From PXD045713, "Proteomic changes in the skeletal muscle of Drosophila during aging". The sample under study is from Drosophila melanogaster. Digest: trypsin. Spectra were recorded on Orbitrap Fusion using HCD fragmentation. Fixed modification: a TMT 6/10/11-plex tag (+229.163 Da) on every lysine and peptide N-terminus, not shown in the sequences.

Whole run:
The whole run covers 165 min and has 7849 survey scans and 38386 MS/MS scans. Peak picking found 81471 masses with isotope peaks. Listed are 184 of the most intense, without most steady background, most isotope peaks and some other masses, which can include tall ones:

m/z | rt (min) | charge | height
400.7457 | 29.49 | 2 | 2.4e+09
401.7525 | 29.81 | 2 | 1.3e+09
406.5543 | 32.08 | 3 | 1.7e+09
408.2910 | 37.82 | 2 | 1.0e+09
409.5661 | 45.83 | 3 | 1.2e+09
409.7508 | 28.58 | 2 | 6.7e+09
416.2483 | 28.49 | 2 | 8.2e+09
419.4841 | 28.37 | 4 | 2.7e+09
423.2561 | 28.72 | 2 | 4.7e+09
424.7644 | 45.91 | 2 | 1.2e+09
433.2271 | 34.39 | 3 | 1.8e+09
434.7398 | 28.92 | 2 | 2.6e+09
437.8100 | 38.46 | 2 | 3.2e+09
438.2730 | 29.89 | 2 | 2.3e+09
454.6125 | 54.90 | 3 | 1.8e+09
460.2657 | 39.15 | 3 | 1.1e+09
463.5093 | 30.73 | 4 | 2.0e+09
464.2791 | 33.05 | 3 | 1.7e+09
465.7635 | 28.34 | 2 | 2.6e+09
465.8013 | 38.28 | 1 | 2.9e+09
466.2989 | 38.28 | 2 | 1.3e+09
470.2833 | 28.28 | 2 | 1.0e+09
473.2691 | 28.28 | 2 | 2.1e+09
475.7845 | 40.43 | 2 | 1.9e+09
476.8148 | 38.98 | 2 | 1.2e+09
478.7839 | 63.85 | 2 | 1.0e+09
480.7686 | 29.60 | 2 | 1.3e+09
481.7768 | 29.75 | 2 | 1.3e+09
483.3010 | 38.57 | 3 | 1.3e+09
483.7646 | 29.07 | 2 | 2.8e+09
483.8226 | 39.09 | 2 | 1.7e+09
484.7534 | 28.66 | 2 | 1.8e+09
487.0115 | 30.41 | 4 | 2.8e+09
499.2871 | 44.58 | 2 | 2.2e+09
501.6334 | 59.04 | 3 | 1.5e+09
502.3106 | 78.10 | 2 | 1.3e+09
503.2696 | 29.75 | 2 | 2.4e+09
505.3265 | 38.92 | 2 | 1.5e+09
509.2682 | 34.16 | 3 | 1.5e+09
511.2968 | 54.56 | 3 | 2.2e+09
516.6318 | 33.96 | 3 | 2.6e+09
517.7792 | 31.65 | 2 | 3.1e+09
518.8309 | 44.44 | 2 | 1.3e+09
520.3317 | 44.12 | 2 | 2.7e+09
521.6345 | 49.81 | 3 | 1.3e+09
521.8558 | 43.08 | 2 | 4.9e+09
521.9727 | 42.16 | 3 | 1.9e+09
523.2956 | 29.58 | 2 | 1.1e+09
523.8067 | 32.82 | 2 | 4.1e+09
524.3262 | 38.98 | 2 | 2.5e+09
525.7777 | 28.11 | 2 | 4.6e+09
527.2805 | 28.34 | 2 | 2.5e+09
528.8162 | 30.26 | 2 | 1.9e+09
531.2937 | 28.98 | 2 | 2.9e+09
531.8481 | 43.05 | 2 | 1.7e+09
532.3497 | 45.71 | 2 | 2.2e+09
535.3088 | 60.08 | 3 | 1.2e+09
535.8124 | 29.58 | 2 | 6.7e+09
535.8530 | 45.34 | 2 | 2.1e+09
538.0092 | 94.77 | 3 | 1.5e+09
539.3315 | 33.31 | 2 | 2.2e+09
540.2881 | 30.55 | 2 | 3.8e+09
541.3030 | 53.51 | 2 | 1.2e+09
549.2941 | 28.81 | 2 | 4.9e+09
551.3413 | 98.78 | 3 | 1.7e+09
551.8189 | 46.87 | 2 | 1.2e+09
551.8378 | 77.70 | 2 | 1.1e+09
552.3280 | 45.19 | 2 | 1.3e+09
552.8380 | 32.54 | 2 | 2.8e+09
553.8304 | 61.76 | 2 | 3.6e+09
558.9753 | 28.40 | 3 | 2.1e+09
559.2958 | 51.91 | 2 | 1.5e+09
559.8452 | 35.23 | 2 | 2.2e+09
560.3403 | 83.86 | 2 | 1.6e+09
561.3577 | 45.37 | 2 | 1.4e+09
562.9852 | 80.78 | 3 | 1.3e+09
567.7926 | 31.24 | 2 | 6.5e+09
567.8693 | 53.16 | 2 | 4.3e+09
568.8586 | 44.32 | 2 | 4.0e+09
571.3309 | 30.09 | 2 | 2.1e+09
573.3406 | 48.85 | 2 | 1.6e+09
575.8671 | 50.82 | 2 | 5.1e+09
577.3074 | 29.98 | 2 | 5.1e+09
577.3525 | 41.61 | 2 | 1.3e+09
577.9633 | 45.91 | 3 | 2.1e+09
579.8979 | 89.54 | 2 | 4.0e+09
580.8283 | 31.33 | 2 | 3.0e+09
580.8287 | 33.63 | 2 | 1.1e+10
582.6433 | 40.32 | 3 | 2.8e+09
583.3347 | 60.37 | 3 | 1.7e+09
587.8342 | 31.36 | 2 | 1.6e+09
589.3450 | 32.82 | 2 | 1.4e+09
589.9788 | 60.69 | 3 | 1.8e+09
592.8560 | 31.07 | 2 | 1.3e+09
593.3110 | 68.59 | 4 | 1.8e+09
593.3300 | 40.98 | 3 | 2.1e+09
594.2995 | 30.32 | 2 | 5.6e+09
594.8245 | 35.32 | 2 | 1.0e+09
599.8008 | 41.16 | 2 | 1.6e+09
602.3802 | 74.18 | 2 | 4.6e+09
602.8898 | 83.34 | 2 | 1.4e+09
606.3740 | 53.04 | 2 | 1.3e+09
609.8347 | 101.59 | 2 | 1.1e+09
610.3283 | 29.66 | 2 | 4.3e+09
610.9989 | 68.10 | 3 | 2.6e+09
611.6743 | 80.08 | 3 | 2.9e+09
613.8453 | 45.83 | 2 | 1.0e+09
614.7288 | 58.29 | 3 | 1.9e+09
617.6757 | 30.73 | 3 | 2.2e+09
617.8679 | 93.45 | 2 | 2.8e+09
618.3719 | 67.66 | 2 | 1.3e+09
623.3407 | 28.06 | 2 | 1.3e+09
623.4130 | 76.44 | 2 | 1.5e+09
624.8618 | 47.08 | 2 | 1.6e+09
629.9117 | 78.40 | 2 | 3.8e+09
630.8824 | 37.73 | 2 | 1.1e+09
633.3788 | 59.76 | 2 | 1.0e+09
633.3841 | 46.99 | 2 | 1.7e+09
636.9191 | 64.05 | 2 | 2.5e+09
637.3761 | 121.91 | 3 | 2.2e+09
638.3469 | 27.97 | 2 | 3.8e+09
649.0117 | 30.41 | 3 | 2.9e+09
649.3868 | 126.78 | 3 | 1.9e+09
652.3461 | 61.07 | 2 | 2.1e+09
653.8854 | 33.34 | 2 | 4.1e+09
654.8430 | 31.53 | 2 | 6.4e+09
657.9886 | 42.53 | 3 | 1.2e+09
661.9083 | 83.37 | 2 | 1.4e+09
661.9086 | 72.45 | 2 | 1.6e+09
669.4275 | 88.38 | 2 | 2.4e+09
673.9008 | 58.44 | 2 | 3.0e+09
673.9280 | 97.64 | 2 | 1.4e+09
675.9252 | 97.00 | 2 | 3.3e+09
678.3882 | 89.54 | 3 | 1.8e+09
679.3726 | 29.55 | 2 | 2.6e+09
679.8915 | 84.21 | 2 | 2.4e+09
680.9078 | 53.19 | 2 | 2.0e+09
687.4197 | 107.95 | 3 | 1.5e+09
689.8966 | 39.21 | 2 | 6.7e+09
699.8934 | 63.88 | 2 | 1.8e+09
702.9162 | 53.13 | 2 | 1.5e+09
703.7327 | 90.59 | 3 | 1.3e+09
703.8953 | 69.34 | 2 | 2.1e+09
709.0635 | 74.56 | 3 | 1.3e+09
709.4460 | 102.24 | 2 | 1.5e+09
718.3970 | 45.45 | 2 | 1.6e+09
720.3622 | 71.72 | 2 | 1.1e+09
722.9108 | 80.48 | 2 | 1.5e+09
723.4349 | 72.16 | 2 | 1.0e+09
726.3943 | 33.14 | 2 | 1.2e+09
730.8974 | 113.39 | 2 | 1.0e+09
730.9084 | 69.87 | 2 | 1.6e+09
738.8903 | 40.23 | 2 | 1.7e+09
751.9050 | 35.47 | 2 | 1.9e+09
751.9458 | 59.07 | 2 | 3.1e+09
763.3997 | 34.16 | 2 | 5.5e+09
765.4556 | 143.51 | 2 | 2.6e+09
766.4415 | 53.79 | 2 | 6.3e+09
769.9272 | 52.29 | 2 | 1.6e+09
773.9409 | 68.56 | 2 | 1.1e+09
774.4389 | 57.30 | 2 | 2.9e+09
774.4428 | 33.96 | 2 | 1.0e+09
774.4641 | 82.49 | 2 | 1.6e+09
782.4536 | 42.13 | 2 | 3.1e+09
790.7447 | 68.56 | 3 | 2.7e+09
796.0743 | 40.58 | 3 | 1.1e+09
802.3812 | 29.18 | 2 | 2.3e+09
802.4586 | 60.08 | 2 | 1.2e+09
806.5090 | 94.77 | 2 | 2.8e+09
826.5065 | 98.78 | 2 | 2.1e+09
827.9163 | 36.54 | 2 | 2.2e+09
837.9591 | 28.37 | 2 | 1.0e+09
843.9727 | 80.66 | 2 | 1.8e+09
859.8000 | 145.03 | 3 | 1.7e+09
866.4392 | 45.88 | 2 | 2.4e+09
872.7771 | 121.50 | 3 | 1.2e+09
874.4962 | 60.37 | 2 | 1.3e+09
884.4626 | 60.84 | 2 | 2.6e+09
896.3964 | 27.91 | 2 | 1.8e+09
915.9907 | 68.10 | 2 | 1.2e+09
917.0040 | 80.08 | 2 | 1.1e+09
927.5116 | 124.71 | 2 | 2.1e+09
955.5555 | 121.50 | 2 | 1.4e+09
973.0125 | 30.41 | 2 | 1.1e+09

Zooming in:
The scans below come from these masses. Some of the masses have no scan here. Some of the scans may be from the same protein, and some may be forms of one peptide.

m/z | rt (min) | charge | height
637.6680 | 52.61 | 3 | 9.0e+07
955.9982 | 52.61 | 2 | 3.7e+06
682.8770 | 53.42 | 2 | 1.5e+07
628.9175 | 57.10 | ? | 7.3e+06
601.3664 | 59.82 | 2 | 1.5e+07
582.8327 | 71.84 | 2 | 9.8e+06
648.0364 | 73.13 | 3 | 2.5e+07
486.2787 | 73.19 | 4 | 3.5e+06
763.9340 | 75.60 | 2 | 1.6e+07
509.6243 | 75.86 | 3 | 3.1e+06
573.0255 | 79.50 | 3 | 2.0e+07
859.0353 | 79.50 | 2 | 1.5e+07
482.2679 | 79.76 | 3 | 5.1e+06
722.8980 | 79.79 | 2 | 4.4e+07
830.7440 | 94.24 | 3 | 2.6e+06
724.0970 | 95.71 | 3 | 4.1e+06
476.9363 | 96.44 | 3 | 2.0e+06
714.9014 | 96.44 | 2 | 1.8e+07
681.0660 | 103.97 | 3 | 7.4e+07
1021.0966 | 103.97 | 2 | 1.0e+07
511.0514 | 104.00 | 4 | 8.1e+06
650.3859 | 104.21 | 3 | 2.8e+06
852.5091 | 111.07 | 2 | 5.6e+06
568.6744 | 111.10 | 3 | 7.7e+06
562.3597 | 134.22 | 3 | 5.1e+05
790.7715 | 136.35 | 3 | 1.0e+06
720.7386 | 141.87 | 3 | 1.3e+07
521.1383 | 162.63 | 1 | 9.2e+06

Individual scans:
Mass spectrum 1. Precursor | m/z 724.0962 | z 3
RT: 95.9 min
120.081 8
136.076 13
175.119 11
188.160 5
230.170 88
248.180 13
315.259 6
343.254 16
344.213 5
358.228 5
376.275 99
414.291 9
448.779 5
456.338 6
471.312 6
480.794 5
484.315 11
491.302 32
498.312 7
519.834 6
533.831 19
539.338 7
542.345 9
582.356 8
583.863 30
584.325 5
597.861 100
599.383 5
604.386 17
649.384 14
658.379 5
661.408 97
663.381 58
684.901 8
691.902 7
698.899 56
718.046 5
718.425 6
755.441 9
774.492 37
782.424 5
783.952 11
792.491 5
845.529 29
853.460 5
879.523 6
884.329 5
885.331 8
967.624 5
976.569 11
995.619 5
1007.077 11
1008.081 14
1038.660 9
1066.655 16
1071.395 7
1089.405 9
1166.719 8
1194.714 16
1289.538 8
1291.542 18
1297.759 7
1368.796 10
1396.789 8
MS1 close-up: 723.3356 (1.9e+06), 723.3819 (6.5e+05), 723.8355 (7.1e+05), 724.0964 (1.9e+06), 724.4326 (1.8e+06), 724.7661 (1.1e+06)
Proposed sequence: NVRPISVAQMAIGLDK 99%
Fragment annotation: 376.275 -> y1, 491.302 -> y2, 604.386 -> y3, 661.408 -> y4, 774.492 -> y5, 845.529 -> y6, 976.569 -> y7, 344.213 -> b1, 599.383 -> b3, 448.779 -> b6(2+), 995.619 -> b7, 498.312 -> b7(2+), 1066.655 -> b8, 533.831 -> b8(2+), 1194.714 -> b9, 597.861 -> b9(2+), 663.381 -> b10(2+), 1396.789 -> b11, 698.899 -> b11(2+), 755.441 -> b12(2+), 783.952 -> b13(2+), 582.356 -> b3-NH3, 792.491 -> b5-NH3, 879.523 -> b6-NH3, 967.624 -> a7, 1038.660 -> a8, 1166.719 -> a9, 1368.796 -> a11, 718.425 -> precursor-NH3(3+), 230.170 -> tag ion

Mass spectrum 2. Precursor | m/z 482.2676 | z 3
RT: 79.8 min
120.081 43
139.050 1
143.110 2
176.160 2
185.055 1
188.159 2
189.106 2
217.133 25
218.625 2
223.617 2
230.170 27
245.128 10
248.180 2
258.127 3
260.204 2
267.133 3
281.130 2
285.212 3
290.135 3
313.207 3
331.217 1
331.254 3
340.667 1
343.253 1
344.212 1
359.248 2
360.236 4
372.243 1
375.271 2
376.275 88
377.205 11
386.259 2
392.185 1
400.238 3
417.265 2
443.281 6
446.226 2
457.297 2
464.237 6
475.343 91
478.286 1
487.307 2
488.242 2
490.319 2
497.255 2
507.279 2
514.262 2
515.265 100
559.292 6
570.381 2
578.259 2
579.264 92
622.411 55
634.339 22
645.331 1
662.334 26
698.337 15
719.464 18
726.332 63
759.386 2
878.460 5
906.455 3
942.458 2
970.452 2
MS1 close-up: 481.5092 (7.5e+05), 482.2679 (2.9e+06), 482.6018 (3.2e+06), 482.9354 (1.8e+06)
Proposed sequence: M(ox)SDFPFVK 99%
Fragment annotation: 376.275 -> y1, 475.343 -> y2, 622.411 -> y3, 719.464 -> y4, 360.236 -> y4(2+), 377.205 -> b1, 464.237 -> b2, 579.264 -> b3, 726.332 -> b4, 970.452 -> b6, 359.248 -> y1-NH3, 400.238 -> b2-CH4SO, 446.226 -> b2-H2O, 515.265 -> b3-CH4SO, 662.334 -> b4-CH4SO, 759.386 -> b5-CH4SO, 906.455 -> b6-CH4SO, 698.337 -> a4, 942.458 -> a6, 217.133 -> internal FP-CO, 245.128 -> internal FP, 120.081 -> immonium F, 230.170 -> tag ion

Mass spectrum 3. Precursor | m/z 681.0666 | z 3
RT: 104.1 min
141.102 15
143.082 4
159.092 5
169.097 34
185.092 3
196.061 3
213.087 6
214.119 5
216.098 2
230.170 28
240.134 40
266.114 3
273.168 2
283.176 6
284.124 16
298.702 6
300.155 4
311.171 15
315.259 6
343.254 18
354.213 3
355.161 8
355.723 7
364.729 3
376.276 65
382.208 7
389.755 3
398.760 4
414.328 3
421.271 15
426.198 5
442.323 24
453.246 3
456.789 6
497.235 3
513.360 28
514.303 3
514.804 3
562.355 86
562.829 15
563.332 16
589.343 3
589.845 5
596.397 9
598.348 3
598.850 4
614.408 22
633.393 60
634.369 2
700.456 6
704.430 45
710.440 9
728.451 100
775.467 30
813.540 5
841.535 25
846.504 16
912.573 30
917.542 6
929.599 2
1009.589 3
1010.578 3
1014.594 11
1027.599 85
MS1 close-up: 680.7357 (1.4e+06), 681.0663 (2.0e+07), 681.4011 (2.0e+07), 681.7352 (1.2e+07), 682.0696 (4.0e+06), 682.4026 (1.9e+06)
Proposed sequence: LVATNIADPAAAAAWK 99%
Fragment annotation: 376.276 -> y1, 562.355 -> y2, 633.393 -> y3, 704.430 -> y4, 775.467 -> y5, 846.504 -> y6, 917.542 -> y7, 1014.594 -> y8, 343.254 -> b1, 442.323 -> b2, 513.360 -> b3, 614.408 -> b4, 728.451 -> b5, 841.535 -> b6, 912.573 -> b7, 1027.599 -> b8, 273.168 -> y2-NH3(2+), 596.397 -> b4-H2O, 710.440 -> b5-H2O, 1009.589 -> b8-H2O, 1010.578 -> b8-NH3, 315.259 -> a1, 414.328 -> a2, 700.456 -> a5, 813.540 -> a6, 141.102 -> internal PA-CO, 143.082 -> internal AA, 169.097 -> internal PA, 185.092 -> internal DP-CO, 213.087 -> internal DP, 214.119 -> internal AAA, 216.098 -> internal TN, 240.134 -> internal PAA, 284.124 -> internal ADP, 300.155 -> internal IAD, 311.171 -> internal PAAA, 355.161 -> internal ADPA, 382.208 -> internal PAAAA, 453.246 -> internal PAAAAA, 159.092 -> immonium W, 230.170 -> tag ion

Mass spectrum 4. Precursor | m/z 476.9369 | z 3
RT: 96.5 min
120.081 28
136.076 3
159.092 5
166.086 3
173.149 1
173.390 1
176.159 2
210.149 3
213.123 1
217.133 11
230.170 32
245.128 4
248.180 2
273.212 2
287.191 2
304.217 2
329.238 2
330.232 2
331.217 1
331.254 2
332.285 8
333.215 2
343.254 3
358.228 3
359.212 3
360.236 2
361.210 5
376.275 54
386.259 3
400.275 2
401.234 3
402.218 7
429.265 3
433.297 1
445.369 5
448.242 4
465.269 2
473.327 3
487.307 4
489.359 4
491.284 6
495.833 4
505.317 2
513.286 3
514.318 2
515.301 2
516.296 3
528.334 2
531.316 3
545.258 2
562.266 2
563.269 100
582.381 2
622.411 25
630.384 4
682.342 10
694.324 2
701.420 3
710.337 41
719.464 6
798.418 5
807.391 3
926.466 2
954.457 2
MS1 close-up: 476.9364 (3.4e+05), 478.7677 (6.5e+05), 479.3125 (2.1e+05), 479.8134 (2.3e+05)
Relative to scan 2, the neutral mass is about 15.99 Da lighter. Recurring here: that scan's y1, y3, y4 and y4(2+). Moved by the same mass: that scan's b1 to 361.210, b2 to 448.242, b3 to 563.269, b4 to 710.337, b6 to 954.457.
Proposed sequence: MSDFPFVK 99%
Fragment annotation: 376.275 -> y1, 622.411 -> y3, 719.464 -> y4, 360.236 -> y4(2+), 491.284 -> y6(2+), 361.210 -> b1, 448.242 -> b2, 563.269 -> b3, 710.337 -> b4, 807.391 -> b5, 954.457 -> b6, 545.258 -> b3-H2O, 333.215 -> a1, 682.342 -> a4, 926.466 -> a6, 217.133 -> internal FP-CO, 245.128 -> internal FP, 120.081 -> immonium F, 230.170 -> tag ion

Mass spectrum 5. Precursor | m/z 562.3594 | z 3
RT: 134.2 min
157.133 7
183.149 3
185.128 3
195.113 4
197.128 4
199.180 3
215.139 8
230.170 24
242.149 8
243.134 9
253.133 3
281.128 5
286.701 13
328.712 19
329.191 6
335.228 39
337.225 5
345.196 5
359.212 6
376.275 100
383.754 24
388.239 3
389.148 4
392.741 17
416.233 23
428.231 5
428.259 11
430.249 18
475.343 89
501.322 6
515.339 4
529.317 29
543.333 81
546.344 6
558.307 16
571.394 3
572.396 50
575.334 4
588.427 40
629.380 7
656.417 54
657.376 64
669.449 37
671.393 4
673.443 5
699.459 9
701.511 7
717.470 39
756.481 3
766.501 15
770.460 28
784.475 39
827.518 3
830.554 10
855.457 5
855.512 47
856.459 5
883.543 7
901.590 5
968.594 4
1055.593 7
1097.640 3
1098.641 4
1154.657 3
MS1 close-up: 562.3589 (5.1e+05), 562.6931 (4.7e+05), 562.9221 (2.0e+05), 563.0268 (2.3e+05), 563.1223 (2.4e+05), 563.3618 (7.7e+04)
Proposed sequence: no peptide assigned

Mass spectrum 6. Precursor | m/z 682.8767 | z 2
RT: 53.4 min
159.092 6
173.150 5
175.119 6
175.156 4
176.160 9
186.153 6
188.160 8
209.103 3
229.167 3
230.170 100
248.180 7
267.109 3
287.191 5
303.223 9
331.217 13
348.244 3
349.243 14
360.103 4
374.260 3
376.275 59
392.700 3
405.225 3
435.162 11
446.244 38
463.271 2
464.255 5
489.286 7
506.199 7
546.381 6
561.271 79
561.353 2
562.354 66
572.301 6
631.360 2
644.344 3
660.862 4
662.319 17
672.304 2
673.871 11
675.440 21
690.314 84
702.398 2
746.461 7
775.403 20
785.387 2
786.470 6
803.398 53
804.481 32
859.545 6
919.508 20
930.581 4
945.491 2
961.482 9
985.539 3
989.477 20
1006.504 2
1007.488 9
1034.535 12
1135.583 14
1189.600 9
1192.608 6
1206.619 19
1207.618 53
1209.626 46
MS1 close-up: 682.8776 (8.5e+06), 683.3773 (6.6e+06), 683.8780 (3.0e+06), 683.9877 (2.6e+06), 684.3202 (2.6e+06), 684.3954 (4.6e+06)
Proposed sequence: TDDEIWK 99%
Fragment annotation: 376.275 -> y1, 562.354 -> y2, 675.440 -> y3, 804.481 -> y4, 919.508 -> y5, 1034.535 -> y6, 331.217 -> b1, 446.244 -> b2, 561.271 -> b3, 690.314 -> b4, 803.398 -> b5, 989.477 -> b6, 786.470 -> y4-H2O, 672.304 -> b4-H2O, 785.387 -> b5-H2O, 303.223 -> a1, 662.319 -> a4, 775.403 -> a5, 961.482 -> a6, 673.871 -> precursor-H2O(2+), 360.103 -> internal DDE, 159.092 -> immonium W, 230.170 -> tag ion

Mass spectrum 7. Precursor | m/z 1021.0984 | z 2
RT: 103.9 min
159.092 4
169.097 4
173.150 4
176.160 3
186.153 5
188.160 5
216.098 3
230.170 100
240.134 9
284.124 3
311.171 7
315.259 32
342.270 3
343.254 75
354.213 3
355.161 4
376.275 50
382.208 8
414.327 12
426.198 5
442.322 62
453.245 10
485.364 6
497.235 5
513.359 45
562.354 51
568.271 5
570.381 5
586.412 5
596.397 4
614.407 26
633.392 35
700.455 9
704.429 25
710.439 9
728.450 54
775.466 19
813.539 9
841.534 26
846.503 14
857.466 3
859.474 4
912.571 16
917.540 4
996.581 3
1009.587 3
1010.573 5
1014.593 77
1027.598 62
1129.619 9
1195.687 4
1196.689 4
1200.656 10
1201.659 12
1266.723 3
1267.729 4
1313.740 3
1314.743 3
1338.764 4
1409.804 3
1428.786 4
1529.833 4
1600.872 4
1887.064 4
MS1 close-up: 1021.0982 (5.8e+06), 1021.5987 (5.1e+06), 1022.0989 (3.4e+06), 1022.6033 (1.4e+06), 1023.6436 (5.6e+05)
The same neutral mass as scan 3, at another charge and at about the same time. Recurring here: that scan's y1, y2, y3, y4, y5, y6, y7 and y8.
Proposed sequence: LVATNIADPAAAAAWK 99%
Fragment annotation: 376.275 -> y1, 562.354 -> y2, 633.392 -> y3, 704.429 -> y4, 775.466 -> y5, 846.503 -> y6, 917.540 -> y7, 1014.593 -> y8, 1129.619 -> y9, 1200.656 -> y10, 1313.740 -> y11, 343.254 -> b1, 442.322 -> b2, 513.359 -> b3, 614.407 -> b4, 728.450 -> b5, 841.534 -> b6, 912.571 -> b7, 1027.598 -> b8, 1195.687 -> b10, 1266.723 -> b11, 596.397 -> b4-H2O, 710.439 -> b5-H2O, 1009.587 -> b8-H2O, 1010.573 -> b8-NH3, 315.259 -> a1, 414.327 -> a2, 485.364 -> a3, 586.412 -> a4, 700.455 -> a5, 813.539 -> a6, 169.097 -> internal PA, 216.098 -> internal TN, 240.134 -> internal PAA, 284.124 -> internal ADP, 311.171 -> internal PAAA, 355.161 -> internal ADPA, 382.208 -> internal PAAAA, 453.245 -> internal PAAAAA, 159.092 -> immonium W, 230.170 -> tag ion, 1196.689 -> b10 iso1, 1201.659 -> y10 iso1, 1267.729 -> b11 iso1, 1314.743 -> y11 iso1

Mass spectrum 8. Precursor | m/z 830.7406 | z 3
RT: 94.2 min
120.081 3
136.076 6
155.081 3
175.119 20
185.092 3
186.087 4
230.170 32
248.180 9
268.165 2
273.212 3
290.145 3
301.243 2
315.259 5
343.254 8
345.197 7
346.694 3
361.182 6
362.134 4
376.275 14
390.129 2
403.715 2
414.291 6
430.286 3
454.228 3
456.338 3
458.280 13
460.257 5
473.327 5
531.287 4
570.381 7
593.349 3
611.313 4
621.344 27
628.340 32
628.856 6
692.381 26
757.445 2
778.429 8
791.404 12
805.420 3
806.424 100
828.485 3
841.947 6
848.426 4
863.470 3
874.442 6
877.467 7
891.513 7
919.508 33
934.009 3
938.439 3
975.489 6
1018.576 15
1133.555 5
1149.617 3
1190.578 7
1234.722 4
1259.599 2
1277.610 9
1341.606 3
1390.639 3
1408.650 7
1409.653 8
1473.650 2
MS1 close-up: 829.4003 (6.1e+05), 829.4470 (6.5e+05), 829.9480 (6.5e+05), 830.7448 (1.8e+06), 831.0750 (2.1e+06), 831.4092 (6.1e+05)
Proposed sequence: DLYANIVMSGGTTM(ox)YPGIADR 90%
Fragment annotation: 175.119 -> y1, 290.145 -> y2, 361.182 -> y3, 531.287 -> y5, 628.340 -> y6, 791.404 -> y7, 938.439 -> y8, 1341.606 -> y13, 345.197 -> b1, 458.280 -> b2, 621.344 -> b3, 692.381 -> b4, 806.424 -> b5, 919.508 -> b6, 1018.576 -> b7, 1149.617 -> b8, 611.313 -> y6-NH3, 874.442 -> y8-CH4SO, 975.489 -> y9-CH4SO, 1133.555 -> y11-CH4SO, 1190.578 -> y12-CH4SO, 1277.610 -> y13-CH4SO, 1408.650 -> y14-CH4SO, 430.286 -> a2, 593.349 -> a3, 778.429 -> a5, 891.513 -> a6, 155.081 -> internal PG, 186.087 -> internal AN, 268.165 -> internal PGI, 454.228 -> internal PGIAD, 136.076 -> immonium Y, 230.170 -> tag ion, 1409.653 -> y14-CH4SO iso1

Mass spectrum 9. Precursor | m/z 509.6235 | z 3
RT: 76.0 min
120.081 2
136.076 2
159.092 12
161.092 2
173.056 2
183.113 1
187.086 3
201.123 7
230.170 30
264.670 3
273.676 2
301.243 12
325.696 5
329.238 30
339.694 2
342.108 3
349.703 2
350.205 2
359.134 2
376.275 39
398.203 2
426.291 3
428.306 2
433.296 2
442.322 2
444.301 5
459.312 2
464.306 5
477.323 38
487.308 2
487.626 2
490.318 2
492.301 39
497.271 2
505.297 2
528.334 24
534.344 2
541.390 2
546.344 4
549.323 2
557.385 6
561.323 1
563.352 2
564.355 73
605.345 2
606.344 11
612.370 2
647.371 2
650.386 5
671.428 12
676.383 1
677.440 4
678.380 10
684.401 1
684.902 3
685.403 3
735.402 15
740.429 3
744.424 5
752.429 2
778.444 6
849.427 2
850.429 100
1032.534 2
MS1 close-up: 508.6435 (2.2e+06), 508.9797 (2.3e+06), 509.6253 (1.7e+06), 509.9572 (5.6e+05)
Proposed sequence: VYWGDISTK 99%
Fragment annotation: 376.275 -> y1, 477.323 -> y2, 564.355 -> y3, 677.440 -> y4, 329.238 -> b1, 492.301 -> b2, 678.380 -> b3, 735.402 -> b4, 850.429 -> b5, 459.312 -> y2-H2O, 546.344 -> y3-H2O, 273.676 -> y3-H2O(2+), 1032.534 -> b7-H2O, 301.243 -> a1, 464.306 -> a2, 650.386 -> a3, 173.056 -> internal GD, 183.113 -> internal IS-H2O, 201.123 -> internal IS, 359.134 -> internal WGD, 136.076 -> immonium Y, 159.092 -> immonium W, 230.170 -> tag ion

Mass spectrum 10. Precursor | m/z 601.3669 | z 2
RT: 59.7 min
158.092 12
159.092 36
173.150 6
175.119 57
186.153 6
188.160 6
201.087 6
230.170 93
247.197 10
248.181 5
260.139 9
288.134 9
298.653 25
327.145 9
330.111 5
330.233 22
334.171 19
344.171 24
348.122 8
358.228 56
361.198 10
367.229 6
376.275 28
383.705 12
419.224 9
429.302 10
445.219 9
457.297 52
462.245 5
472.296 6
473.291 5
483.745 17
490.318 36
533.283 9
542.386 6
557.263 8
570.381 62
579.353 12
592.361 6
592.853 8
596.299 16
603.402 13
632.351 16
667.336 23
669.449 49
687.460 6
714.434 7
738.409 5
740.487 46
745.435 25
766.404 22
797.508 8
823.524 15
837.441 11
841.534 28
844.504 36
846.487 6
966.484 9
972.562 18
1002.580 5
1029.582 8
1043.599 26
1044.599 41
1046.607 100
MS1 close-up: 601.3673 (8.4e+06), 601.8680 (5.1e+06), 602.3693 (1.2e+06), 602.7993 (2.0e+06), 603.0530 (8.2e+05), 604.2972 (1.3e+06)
Proposed sequence: QVIVATWR 99%
Fragment annotation: 175.119 -> y1, 361.198 -> y2, 462.245 -> y3, 533.283 -> y4, 632.351 -> y5, 745.435 -> y6, 844.504 -> y7, 358.228 -> b1, 457.297 -> b2, 570.381 -> b3, 669.449 -> b4, 740.487 -> b5, 841.534 -> b6, 158.092 -> y1-NH3, 344.171 -> y2-NH3, 445.219 -> y3-NH3, 823.524 -> b6-H2O, 330.233 -> a1, 429.302 -> a2, 542.386 -> a3, 592.361 -> precursor-H2O(2+), 592.853 -> precursor-NH3(2+), 260.139 -> internal TW-CO, 288.134 -> internal TW, 159.092 -> immonium W, 230.170 -> tag ion

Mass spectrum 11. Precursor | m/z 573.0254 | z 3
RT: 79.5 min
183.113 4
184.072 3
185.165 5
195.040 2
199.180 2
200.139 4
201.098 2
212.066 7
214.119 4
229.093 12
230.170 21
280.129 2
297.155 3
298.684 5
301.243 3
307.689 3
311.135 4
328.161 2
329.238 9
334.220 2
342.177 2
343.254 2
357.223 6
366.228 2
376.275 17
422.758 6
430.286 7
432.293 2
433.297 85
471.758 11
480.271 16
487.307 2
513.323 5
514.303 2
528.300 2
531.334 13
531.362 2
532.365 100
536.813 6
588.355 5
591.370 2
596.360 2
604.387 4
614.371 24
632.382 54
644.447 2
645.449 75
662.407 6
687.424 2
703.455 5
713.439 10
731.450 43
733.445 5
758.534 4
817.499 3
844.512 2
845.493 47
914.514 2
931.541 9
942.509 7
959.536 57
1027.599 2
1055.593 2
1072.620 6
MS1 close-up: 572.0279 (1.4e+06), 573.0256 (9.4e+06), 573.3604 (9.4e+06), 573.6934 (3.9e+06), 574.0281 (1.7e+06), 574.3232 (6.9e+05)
Proposed sequence: VTTTVNNIIVGK 99%
Fragment annotation: 376.275 -> y1, 433.297 -> y2, 532.365 -> y3, 645.449 -> y4, 758.534 -> y5, 329.238 -> b1, 430.286 -> b2, 531.334 -> b3, 632.382 -> b4, 731.450 -> b5, 845.493 -> b6, 959.536 -> b7, 1072.620 -> b8, 513.323 -> b3-H2O, 614.371 -> b4-H2O, 713.439 -> b5-H2O, 942.509 -> b7-NH3, 1055.593 -> b8-NH3, 301.243 -> a1, 604.387 -> a4, 703.455 -> a5, 817.499 -> a6, 931.541 -> a7, 201.098 -> internal NN-CO, 214.119 -> internal VN, 229.093 -> internal NN, 328.161 -> internal VNN, 342.177 -> internal NNI, 230.170 -> tag ion

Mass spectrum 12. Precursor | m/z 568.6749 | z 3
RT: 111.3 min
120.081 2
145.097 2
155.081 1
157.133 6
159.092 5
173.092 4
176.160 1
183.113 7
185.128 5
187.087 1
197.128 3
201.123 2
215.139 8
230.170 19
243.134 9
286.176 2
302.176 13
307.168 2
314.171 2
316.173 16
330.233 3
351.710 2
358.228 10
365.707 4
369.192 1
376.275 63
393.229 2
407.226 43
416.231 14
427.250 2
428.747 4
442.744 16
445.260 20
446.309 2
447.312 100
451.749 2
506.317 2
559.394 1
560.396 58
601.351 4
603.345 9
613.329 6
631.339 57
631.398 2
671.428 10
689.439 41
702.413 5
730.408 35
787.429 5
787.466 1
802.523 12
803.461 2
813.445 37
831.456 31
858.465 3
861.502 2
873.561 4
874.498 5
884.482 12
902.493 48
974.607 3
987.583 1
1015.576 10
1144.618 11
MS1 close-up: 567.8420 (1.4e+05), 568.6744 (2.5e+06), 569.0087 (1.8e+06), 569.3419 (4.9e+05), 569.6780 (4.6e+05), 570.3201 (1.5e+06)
Proposed sequence: QSWVTALELAK 99%
Fragment annotation: 376.275 -> y1, 447.312 -> y2, 560.396 -> y3, 689.439 -> y4, 802.523 -> y5, 873.561 -> y6, 974.607 -> y7, 358.228 -> b1, 445.260 -> b2, 631.339 -> b3, 730.408 -> b4, 831.456 -> b5, 902.493 -> b6, 1015.576 -> b7, 1144.618 -> b8, 671.428 -> y4-H2O, 427.250 -> b2-H2O, 613.329 -> b3-H2O, 813.445 -> b5-H2O, 884.482 -> b6-H2O, 330.233 -> a1, 603.345 -> a3, 702.413 -> a4, 803.461 -> a5, 874.498 -> a6, 987.583 -> a7, 145.097 -> internal TA-CO, 155.081 -> internal TA-H2O, 157.133 -> internal AL-CO, 173.092 -> internal TA, 183.113 -> internal VT-H2O, 185.128 -> internal AL, 201.123 -> internal VT, 215.139 -> internal LE-CO, 243.134 -> internal LE, 286.176 -> internal TAL, 314.171 -> internal ALE, 159.092 -> immonium W, 230.170 -> tag ion

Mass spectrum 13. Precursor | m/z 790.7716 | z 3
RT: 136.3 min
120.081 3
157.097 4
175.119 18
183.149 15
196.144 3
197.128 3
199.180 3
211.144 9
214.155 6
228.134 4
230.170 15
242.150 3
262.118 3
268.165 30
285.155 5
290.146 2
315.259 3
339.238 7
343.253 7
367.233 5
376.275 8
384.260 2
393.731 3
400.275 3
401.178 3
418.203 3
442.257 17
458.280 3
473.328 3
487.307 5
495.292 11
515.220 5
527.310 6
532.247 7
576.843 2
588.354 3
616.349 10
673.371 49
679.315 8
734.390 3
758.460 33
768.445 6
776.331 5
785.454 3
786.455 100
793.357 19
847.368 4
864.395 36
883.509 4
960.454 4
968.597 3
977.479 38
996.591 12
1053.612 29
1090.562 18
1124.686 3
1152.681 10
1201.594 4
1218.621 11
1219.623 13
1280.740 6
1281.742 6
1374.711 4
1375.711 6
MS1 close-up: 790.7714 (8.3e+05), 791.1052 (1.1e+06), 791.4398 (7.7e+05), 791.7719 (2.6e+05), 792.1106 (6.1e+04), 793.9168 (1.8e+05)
Proposed sequence: LGSEGLPLGVQIIANFNQDR 99%
Fragment annotation: 175.119 -> y1, 290.146 -> y2, 418.203 -> y3, 532.247 -> y4, 679.315 -> y5, 793.357 -> y6, 864.395 -> y7, 977.479 -> y8, 1090.562 -> y9, 1218.621 -> y10, 1374.711 -> y12, 343.253 -> b1, 400.275 -> b2, 487.307 -> b3, 616.349 -> b4, 673.371 -> b5, 786.455 -> b6, 883.509 -> b7, 996.591 -> b8, 1053.612 -> b9, 1152.681 -> b10, 1280.740 -> b11, 401.178 -> y3-NH3, 515.220 -> y4-NH3, 776.331 -> y6-NH3, 847.368 -> y7-NH3, 960.454 -> y8-NH3, 1201.594 -> y10-NH3, 768.445 -> b6-H2O, 315.259 -> a1, 588.354 -> a4, 758.460 -> a6, 968.597 -> a8, 1124.686 -> a10, 157.097 -> internal GV, 183.149 -> internal LP-CO, 211.144 -> internal LP, 214.155 -> internal QI-CO, 228.134 -> internal VQ, 242.150 -> internal QI, 262.118 -> internal NF, 268.165 -> internal GLP, 285.155 -> internal GVQ, 367.233 -> internal PLGV, 495.292 -> internal PLGVQ, 120.081 -> immonium F, 230.170 -> tag ion, 1219.623 -> y10 iso1, 1281.742 -> b11 iso1, 1375.711 -> y12 iso1

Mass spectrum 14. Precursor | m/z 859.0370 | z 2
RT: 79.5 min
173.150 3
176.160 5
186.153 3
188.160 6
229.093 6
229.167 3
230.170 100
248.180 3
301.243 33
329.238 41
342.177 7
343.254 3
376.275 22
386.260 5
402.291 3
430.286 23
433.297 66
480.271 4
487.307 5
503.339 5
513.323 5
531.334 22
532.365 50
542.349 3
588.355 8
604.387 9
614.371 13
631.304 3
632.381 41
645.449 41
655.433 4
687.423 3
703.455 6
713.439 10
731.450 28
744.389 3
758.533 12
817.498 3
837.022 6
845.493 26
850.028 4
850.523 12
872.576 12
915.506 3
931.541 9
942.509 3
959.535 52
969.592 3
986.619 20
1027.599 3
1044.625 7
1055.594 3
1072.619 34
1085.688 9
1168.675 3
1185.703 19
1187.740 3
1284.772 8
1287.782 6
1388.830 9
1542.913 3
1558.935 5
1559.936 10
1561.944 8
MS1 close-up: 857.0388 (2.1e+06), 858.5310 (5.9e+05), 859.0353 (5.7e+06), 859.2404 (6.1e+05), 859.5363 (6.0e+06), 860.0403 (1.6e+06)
The same neutral mass as scan 11, at another charge and at about the same time. Shared peaks include scan 11's b6, b7, b8, y1, y2, y3, y4 and y5.
Proposed sequence: VTTTVNNIIVGK 99%
Fragment annotation: 376.275 -> y1, 433.297 -> y2, 532.365 -> y3, 645.449 -> y4, 758.533 -> y5, 872.576 -> y6, 986.619 -> y7, 1085.688 -> y8, 1287.782 -> y10, 1388.830 -> y11, 329.238 -> b1, 430.286 -> b2, 531.334 -> b3, 632.381 -> b4, 731.450 -> b5, 845.493 -> b6, 959.535 -> b7, 1072.619 -> b8, 1185.703 -> b9, 1284.772 -> b10, 969.592 -> y7-NH3, 513.323 -> b3-H2O, 614.371 -> b4-H2O, 713.439 -> b5-H2O, 942.509 -> b7-NH3, 1055.594 -> b8-NH3, 1168.675 -> b9-NH3, 301.243 -> a1, 402.291 -> a2, 503.339 -> a3, 604.387 -> a4, 703.455 -> a5, 817.498 -> a6, 931.541 -> a7, 1044.625 -> a8, 850.028 -> precursor-H2O(2+), 850.523 -> precursor-NH3(2+), 229.093 -> internal NN, 342.177 -> internal NNI, 230.170 -> tag ion

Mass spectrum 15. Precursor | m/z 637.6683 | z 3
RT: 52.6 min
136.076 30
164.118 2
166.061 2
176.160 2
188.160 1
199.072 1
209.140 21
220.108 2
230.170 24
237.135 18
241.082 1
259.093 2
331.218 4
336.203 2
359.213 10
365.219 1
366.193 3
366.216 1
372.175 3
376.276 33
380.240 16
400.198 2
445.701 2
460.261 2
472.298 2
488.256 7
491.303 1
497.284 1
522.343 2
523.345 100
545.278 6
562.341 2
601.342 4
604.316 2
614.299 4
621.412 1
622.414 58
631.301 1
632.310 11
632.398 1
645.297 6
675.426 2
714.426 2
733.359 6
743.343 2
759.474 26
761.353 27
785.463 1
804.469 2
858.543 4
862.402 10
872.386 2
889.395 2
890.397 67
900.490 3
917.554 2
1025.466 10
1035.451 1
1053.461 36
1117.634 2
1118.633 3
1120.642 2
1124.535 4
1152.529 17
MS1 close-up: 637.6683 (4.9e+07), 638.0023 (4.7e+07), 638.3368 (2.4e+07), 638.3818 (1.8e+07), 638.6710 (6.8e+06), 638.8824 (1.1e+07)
Proposed sequence: EEGSEEYVHVFK 99%
Fragment annotation: 376.276 -> y1, 523.345 -> y2, 622.414 -> y3, 759.474 -> y4, 380.240 -> y4(2+), 858.543 -> y5, 359.213 -> b1, 488.256 -> b2, 545.278 -> b3, 632.310 -> b4, 761.353 -> b5, 890.397 -> b6, 1053.461 -> b7, 1152.529 -> b8, 645.297 -> b9(2+), 614.299 -> b4-H2O, 743.343 -> b5-H2O, 872.386 -> b6-H2O, 1035.451 -> b7-H2O, 331.218 -> a1, 460.261 -> a2, 604.316 -> a4, 733.359 -> a5, 862.402 -> a6, 1025.466 -> a7, 1124.535 -> a8, 209.140 -> internal VH-CO, 237.135 -> internal VH, 241.082 -> internal EE-H2O, 259.093 -> internal EE, 336.203 -> internal VHV, 400.198 -> internal YVH, 136.076 -> immonium Y, 230.170 -> tag ion

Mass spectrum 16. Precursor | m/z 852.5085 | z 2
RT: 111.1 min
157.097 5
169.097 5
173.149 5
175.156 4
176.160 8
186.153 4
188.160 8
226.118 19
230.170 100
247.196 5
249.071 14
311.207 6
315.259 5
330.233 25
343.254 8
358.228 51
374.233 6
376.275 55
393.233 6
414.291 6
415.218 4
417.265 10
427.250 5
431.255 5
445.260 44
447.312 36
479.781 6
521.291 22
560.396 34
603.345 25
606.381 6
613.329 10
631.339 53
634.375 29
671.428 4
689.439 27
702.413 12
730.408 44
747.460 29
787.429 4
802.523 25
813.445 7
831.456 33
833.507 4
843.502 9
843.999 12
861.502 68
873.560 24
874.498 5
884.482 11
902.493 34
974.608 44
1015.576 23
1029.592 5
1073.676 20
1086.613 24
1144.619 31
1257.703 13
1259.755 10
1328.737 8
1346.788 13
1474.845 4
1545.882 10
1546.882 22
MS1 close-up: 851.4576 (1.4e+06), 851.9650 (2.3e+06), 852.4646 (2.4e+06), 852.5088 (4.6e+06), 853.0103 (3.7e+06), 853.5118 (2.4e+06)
Same neutral mass as scan 12, in a different charge state and at about the same time. The peaks in common include scan 12's b8, y1, y2, y3, y4, y5, y6 and y7.
Proposed sequence: QSWVTALELAK 99%
Fragment annotation: 376.275 -> y1, 447.312 -> y2, 560.396 -> y3, 689.439 -> y4, 802.523 -> y5, 873.560 -> y6, 974.608 -> y7, 1073.676 -> y8, 1259.755 -> y9, 1346.788 -> y10, 358.228 -> b1, 445.260 -> b2, 631.339 -> b3, 730.408 -> b4, 831.456 -> b5, 902.493 -> b6, 1015.576 -> b7, 1144.619 -> b8, 1257.703 -> b9, 1328.737 -> b10, 671.428 -> y4-H2O, 427.250 -> b2-H2O, 613.329 -> b3-H2O, 813.445 -> b5-H2O, 884.482 -> b6-H2O, 330.233 -> a1, 417.265 -> a2, 603.345 -> a3, 702.413 -> a4, 874.498 -> a6, 843.502 -> precursor-H2O(2+), 843.999 -> precursor-NH3(2+), 415.218 -> internal TALE, 230.170 -> tag ion

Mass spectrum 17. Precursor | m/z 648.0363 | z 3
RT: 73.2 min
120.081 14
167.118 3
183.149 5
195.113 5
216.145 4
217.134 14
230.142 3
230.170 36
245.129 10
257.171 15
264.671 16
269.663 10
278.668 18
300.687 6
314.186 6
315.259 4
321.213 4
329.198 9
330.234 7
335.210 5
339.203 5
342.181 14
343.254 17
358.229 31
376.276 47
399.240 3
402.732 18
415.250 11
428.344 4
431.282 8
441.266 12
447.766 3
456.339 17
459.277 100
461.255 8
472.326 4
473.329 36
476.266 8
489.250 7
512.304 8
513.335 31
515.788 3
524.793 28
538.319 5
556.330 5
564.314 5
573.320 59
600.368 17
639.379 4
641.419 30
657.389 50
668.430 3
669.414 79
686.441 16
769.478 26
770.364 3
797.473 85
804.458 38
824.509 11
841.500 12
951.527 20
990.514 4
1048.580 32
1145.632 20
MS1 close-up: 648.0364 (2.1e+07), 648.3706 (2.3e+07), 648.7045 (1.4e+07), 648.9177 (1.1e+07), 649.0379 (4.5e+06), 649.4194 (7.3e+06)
Proposed sequence: QTPIQPPFFGSHK 99%
Fragment annotation: 376.276 -> y1, 513.335 -> y2, 257.171 -> y2(2+), 600.368 -> y3, 300.687 -> y3(2+), 657.389 -> y4, 329.198 -> y4(2+), 804.458 -> y5, 402.732 -> y5(2+), 951.527 -> y6, 476.266 -> y6(2+), 1048.580 -> y7, 524.793 -> y7(2+), 1145.632 -> y8, 573.320 -> y8(2+), 358.229 -> b1, 459.277 -> b2, 556.330 -> b3, 669.414 -> b4, 797.473 -> b5, 639.379 -> y4-H2O, 515.788 -> y7-H2O(2+), 564.314 -> y8-H2O(2+), 441.266 -> b2-H2O, 538.319 -> b3-H2O, 330.234 -> a1, 431.282 -> a2, 641.419 -> a4, 769.478 -> a5, 167.118 -> internal PP-CO, 195.113 -> internal PP, 217.134 -> internal PF-CO, 245.129 -> internal PF, 339.203 -> internal PIQ, 342.181 -> internal PPF, 489.250 -> internal PPFF, 120.081 -> immonium F, 230.170 -> tag ion

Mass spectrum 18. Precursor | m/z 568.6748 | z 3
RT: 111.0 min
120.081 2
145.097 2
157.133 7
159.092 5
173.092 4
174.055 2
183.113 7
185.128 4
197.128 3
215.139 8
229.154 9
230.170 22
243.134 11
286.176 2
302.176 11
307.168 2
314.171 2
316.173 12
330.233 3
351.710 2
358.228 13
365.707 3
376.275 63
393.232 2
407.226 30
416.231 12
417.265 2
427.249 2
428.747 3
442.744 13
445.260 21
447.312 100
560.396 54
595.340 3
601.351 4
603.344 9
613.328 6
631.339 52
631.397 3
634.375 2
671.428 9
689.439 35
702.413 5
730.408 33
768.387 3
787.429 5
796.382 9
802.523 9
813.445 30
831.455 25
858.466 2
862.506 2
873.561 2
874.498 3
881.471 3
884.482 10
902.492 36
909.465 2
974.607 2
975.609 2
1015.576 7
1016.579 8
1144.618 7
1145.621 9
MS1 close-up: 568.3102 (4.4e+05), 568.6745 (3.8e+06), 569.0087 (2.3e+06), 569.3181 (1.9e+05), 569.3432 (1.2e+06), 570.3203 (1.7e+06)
Same neutral mass as scan 16, at another charge and at about the same time. Shared peaks include scan 16's b8, y1, y2, y3, y4, y5, y6 and y7.
Proposed sequence: QSWVTALELAK 99%
Fragment annotation: 376.275 -> y1, 447.312 -> y2, 560.396 -> y3, 689.439 -> y4, 802.523 -> y5, 873.561 -> y6, 974.607 -> y7, 358.228 -> b1, 445.260 -> b2, 631.339 -> b3, 730.408 -> b4, 831.455 -> b5, 902.492 -> b6, 1015.576 -> b7, 1144.618 -> b8, 671.428 -> y4-H2O, 427.249 -> b2-H2O, 613.328 -> b3-H2O, 813.445 -> b5-H2O, 884.482 -> b6-H2O, 330.233 -> a1, 417.265 -> a2, 603.344 -> a3, 702.413 -> a4, 874.498 -> a6, 145.097 -> internal TA-CO, 157.133 -> internal AL-CO, 173.092 -> internal TA, 185.128 -> internal AL, 215.139 -> internal LE-CO, 243.134 -> internal LE, 286.176 -> internal TAL, 314.171 -> internal ALE, 159.092 -> immonium W, 230.170 -> tag ion, 975.609 -> y7 iso1, 1016.579 -> b7 iso1, 1145.621 -> b8 iso1

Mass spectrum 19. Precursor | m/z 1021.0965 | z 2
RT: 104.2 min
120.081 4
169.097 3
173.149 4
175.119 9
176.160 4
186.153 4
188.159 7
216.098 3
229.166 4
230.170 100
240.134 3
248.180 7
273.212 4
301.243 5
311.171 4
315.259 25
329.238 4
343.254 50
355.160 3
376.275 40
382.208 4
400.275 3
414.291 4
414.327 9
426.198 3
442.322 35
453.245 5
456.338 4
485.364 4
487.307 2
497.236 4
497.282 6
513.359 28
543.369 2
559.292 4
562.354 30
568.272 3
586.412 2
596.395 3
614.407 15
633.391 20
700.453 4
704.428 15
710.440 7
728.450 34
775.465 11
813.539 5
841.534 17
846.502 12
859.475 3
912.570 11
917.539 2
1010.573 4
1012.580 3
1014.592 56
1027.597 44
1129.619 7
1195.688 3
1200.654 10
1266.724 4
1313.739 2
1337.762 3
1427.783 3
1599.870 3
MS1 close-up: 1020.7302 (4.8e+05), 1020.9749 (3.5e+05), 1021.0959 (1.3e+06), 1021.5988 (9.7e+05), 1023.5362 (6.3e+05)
Same neutral mass as scan 3, at another charge and at about the same time. Recurring here: that scan's y1, y2, y3, y4, y5, y6, y7 and y8.
Proposed sequence: LVATNIADPAAAAAWK 99%
Fragment annotation: 376.275 -> y1, 562.354 -> y2, 633.391 -> y3, 704.428 -> y4, 775.465 -> y5, 846.502 -> y6, 917.539 -> y7, 1014.592 -> y8, 1129.619 -> y9, 1200.654 -> y10, 1313.739 -> y11, 1427.783 -> y12, 1599.870 -> y14, 343.254 -> b1, 442.322 -> b2, 513.359 -> b3, 614.407 -> b4, 728.450 -> b5, 841.534 -> b6, 912.570 -> b7, 1027.597 -> b8, 1195.688 -> b10, 1266.724 -> b11, 1337.762 -> b12, 596.395 -> b4-H2O, 710.440 -> b5-H2O, 1010.573 -> b8-NH3, 315.259 -> a1, 414.327 -> a2, 485.364 -> a3, 586.412 -> a4, 700.453 -> a5, 813.539 -> a6, 1012.580 -> precursor-NH3(2+), 169.097 -> internal PA, 216.098 -> internal TN, 240.134 -> internal PAA, 311.171 -> internal PAAA, 355.160 -> internal ADPA, 382.208 -> internal PAAAA, 453.245 -> internal PAAAAA, 230.170 -> tag ion

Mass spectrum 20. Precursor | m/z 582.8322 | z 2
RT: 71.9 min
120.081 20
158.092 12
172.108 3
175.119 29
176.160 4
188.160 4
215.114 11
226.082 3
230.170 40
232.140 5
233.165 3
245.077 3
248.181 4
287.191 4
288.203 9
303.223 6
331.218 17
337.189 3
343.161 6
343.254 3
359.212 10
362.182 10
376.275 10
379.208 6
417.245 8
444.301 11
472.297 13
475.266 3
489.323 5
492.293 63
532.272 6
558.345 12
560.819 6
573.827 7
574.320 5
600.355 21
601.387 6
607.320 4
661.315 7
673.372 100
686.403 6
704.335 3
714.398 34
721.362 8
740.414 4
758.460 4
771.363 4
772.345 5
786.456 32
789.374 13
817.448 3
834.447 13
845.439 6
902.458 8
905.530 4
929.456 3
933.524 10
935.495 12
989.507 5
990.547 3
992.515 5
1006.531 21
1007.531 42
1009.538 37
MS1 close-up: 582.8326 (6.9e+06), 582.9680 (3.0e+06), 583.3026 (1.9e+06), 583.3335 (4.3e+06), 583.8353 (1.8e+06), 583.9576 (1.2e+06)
Proposed sequence: TLNDLFGR 99%
Fragment annotation: 175.119 -> y1, 232.140 -> y2, 379.208 -> y3, 492.293 -> y4, 607.320 -> y5, 721.362 -> y6, 834.447 -> y7, 331.218 -> b1, 444.301 -> b2, 558.345 -> b3, 673.372 -> b4, 786.456 -> b5, 933.524 -> b6, 990.547 -> b7, 158.092 -> y1-NH3, 215.114 -> y2-NH3, 362.182 -> y3-NH3, 475.266 -> y4-NH3, 704.335 -> y6-NH3, 303.223 -> a1, 758.460 -> a5, 905.530 -> a6, 573.827 -> precursor-H2O(2+), 574.320 -> precursor-NH3(2+), 343.161 -> internal LND, 120.081 -> immonium F, 230.170 -> tag ion
Probable second peptide in the scan: ELQNMLQEDELR [z=3] - 288.203 -> y2, 417.245 -> y3, 472.297 -> b2, 532.272 -> y4, 600.355 -> b3, 661.315 -> y5, 714.398 -> b4, 789.374 -> y6, 845.439 -> b5, 902.458 -> y7

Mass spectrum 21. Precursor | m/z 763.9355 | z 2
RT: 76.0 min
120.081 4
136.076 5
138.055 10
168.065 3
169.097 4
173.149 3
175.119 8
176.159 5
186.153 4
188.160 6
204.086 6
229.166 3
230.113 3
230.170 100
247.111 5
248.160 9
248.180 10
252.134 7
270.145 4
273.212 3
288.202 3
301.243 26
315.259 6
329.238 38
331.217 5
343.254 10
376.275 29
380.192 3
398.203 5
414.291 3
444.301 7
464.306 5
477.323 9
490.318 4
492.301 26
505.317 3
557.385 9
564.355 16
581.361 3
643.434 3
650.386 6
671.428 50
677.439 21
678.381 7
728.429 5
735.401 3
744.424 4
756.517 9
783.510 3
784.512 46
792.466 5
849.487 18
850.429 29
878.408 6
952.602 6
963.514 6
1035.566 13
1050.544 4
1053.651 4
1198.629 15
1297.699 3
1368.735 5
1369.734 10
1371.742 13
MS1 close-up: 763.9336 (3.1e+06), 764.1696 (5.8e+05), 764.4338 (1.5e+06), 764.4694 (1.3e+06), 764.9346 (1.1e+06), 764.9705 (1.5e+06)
The same neutral mass as scan 9, in a different charge state and at about the same time. Recurring here: that scan's b2, b3, b4, b5, y1, y2, y3 and y4.
Proposed sequence: VYWGDISTK 99%
Fragment annotation: 376.275 -> y1, 477.323 -> y2, 564.355 -> y3, 677.439 -> y4, 792.466 -> y5, 849.487 -> y6, 1035.566 -> y7, 1198.629 -> y8, 329.238 -> b1, 492.301 -> b2, 678.381 -> b3, 735.401 -> b4, 850.429 -> b5, 963.514 -> b6, 1050.544 -> b7, 301.243 -> a1, 464.306 -> a2, 650.386 -> a3, 136.076 -> immonium Y, 230.170 -> tag ion

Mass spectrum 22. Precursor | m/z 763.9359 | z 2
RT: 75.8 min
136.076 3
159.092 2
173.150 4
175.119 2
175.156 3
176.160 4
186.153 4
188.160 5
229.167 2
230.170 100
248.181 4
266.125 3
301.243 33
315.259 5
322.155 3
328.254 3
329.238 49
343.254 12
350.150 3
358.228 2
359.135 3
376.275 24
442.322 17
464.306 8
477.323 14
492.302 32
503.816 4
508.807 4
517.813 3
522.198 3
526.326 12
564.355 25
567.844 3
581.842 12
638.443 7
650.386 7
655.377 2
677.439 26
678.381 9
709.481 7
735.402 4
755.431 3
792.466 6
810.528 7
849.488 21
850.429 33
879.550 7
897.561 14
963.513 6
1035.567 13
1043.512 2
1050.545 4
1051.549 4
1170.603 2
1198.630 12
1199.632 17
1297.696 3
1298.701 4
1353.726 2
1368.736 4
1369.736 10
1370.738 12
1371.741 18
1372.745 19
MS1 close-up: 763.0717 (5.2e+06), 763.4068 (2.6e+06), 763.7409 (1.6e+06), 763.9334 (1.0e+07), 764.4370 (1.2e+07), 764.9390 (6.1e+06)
The same precursor as scan 21 and at about the same time. The peaks in common include scan 21's y1, y2, y3, y4, y5, y6, y7 and y8.
Proposed sequence: VYWGDISTK 99%
Fragment annotation: 376.275 -> y1, 477.323 -> y2, 564.355 -> y3, 677.439 -> y4, 792.466 -> y5, 849.488 -> y6, 1035.567 -> y7, 1198.630 -> y8, 329.238 -> b1, 492.302 -> b2, 678.381 -> b3, 735.402 -> b4, 850.429 -> b5, 963.513 -> b6, 1050.545 -> b7, 301.243 -> a1, 464.306 -> a2, 650.386 -> a3, 322.155 -> internal YW-CO, 350.150 -> internal YW, 359.135 -> internal WGD, 522.198 -> internal YWGD, 136.076 -> immonium Y, 159.092 -> immonium W, 230.170 -> tag ion, 1051.549 -> b7 iso1, 1199.632 -> y8 iso1

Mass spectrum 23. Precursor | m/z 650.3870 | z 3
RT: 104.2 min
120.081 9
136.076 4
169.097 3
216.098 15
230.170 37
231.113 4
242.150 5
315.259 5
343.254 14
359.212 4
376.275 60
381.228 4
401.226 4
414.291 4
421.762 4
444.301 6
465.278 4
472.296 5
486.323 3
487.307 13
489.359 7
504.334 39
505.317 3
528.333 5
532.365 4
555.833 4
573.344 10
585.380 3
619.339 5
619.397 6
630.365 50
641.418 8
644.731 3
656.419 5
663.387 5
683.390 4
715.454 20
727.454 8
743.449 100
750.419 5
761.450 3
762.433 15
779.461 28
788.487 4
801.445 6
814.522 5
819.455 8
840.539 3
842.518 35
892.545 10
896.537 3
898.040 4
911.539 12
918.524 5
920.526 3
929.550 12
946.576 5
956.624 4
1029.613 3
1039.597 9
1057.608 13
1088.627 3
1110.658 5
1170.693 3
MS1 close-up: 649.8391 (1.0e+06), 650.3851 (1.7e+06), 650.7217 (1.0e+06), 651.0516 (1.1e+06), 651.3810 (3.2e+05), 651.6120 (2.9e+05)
Proposed sequence: LTEGLVSQLQFQK 99%
Fragment annotation: 376.275 -> y1, 504.334 -> y2, 779.461 -> y4, 892.545 -> y5, 343.254 -> b1, 444.301 -> b2, 573.344 -> b3, 630.365 -> b4, 743.449 -> b5, 842.518 -> b6, 929.550 -> b7, 1057.608 -> b8, 1170.693 -> b9, 486.323 -> y2-H2O, 487.307 -> y2-NH3, 761.450 -> y4-H2O, 762.433 -> y4-NH3, 911.539 -> b7-H2O, 1039.597 -> b8-H2O, 315.259 -> a1, 715.454 -> a5, 814.522 -> a6, 1029.613 -> a8, 216.098 -> internal SQ, 242.150 -> internal QL, 120.081 -> immonium F, 230.170 -> tag ion

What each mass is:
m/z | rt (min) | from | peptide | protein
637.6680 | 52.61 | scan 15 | EEGSEEYVHVFK | Osbp
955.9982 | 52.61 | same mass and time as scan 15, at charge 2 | EEGSEEYVHVFK | Osbp
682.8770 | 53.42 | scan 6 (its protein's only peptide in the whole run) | TDDEIWK | MRP (rests on one peptide)
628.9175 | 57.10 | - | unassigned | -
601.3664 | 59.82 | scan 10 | QVIVATWR | Ndg
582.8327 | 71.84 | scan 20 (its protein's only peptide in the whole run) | TLNDLFGR | Ac76E (rests on one peptide)
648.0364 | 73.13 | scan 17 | QTPIQPPFFGSHK | Ndg
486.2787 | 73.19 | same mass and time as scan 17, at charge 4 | QTPIQPPFFGSHK | Ndg
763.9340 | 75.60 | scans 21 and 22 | VYWGDISTK | Ndg
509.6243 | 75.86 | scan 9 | VYWGDISTK | Ndg
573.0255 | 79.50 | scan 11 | VTTTVNNIIVGK | Osbp
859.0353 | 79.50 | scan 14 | VTTTVNNIIVGK | Osbp
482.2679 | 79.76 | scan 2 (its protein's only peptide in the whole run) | M(ox)SDFPFVK | comt (rests on one peptide)
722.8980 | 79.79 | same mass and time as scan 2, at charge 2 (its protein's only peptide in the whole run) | M(ox)SDFPFVK | comt (rests on one peptide)
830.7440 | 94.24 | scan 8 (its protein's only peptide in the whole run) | DLYANIVMSGGTTM(ox)YPGIADR | Act87E (or a close relative) (rests on one peptide)
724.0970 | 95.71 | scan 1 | NVRPISVAQMAIGLDK | Ndg
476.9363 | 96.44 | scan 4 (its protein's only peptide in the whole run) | MSDFPFVK | comt (rests on one peptide)
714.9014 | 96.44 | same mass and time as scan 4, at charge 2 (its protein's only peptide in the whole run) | MSDFPFVK | comt (rests on one peptide)
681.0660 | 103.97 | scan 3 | LVATNIADPAAAAAWK | Vinc
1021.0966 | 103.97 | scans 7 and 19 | LVATNIADPAAAAAWK | Vinc
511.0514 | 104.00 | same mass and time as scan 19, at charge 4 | LVATNIADPAAAAAWK | Vinc
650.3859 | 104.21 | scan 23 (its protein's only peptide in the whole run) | LTEGLVSQLQFQK | Cpsf100 (rests on one peptide)
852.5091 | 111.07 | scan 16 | QSWVTALELAK | Osbp
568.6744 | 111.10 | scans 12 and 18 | QSWVTALELAK | Osbp
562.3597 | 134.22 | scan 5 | unassigned | -
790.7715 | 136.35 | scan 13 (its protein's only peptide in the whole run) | LGSEGLPLGVQIIANFNQDR | LD05247p (Q7K2E1) (rests on one peptide)
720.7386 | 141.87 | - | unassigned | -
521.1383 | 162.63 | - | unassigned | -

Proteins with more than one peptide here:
- Scans 1, 9, 10, 17, 21 and 22: 4 peptides of Nidogen (Ndg, A1Z877). These scans cover residues 155-162, 1064-1079, 1086-1094 and 1279-1291 of its 1350 residues.
- Scans 11, 12, 14, 15, 16 and 18: 3 peptides of Oxysterol-binding protein (Osbp, O18397). These scans cover residues 96-106, 558-569 and 754-765 of its 784 residues.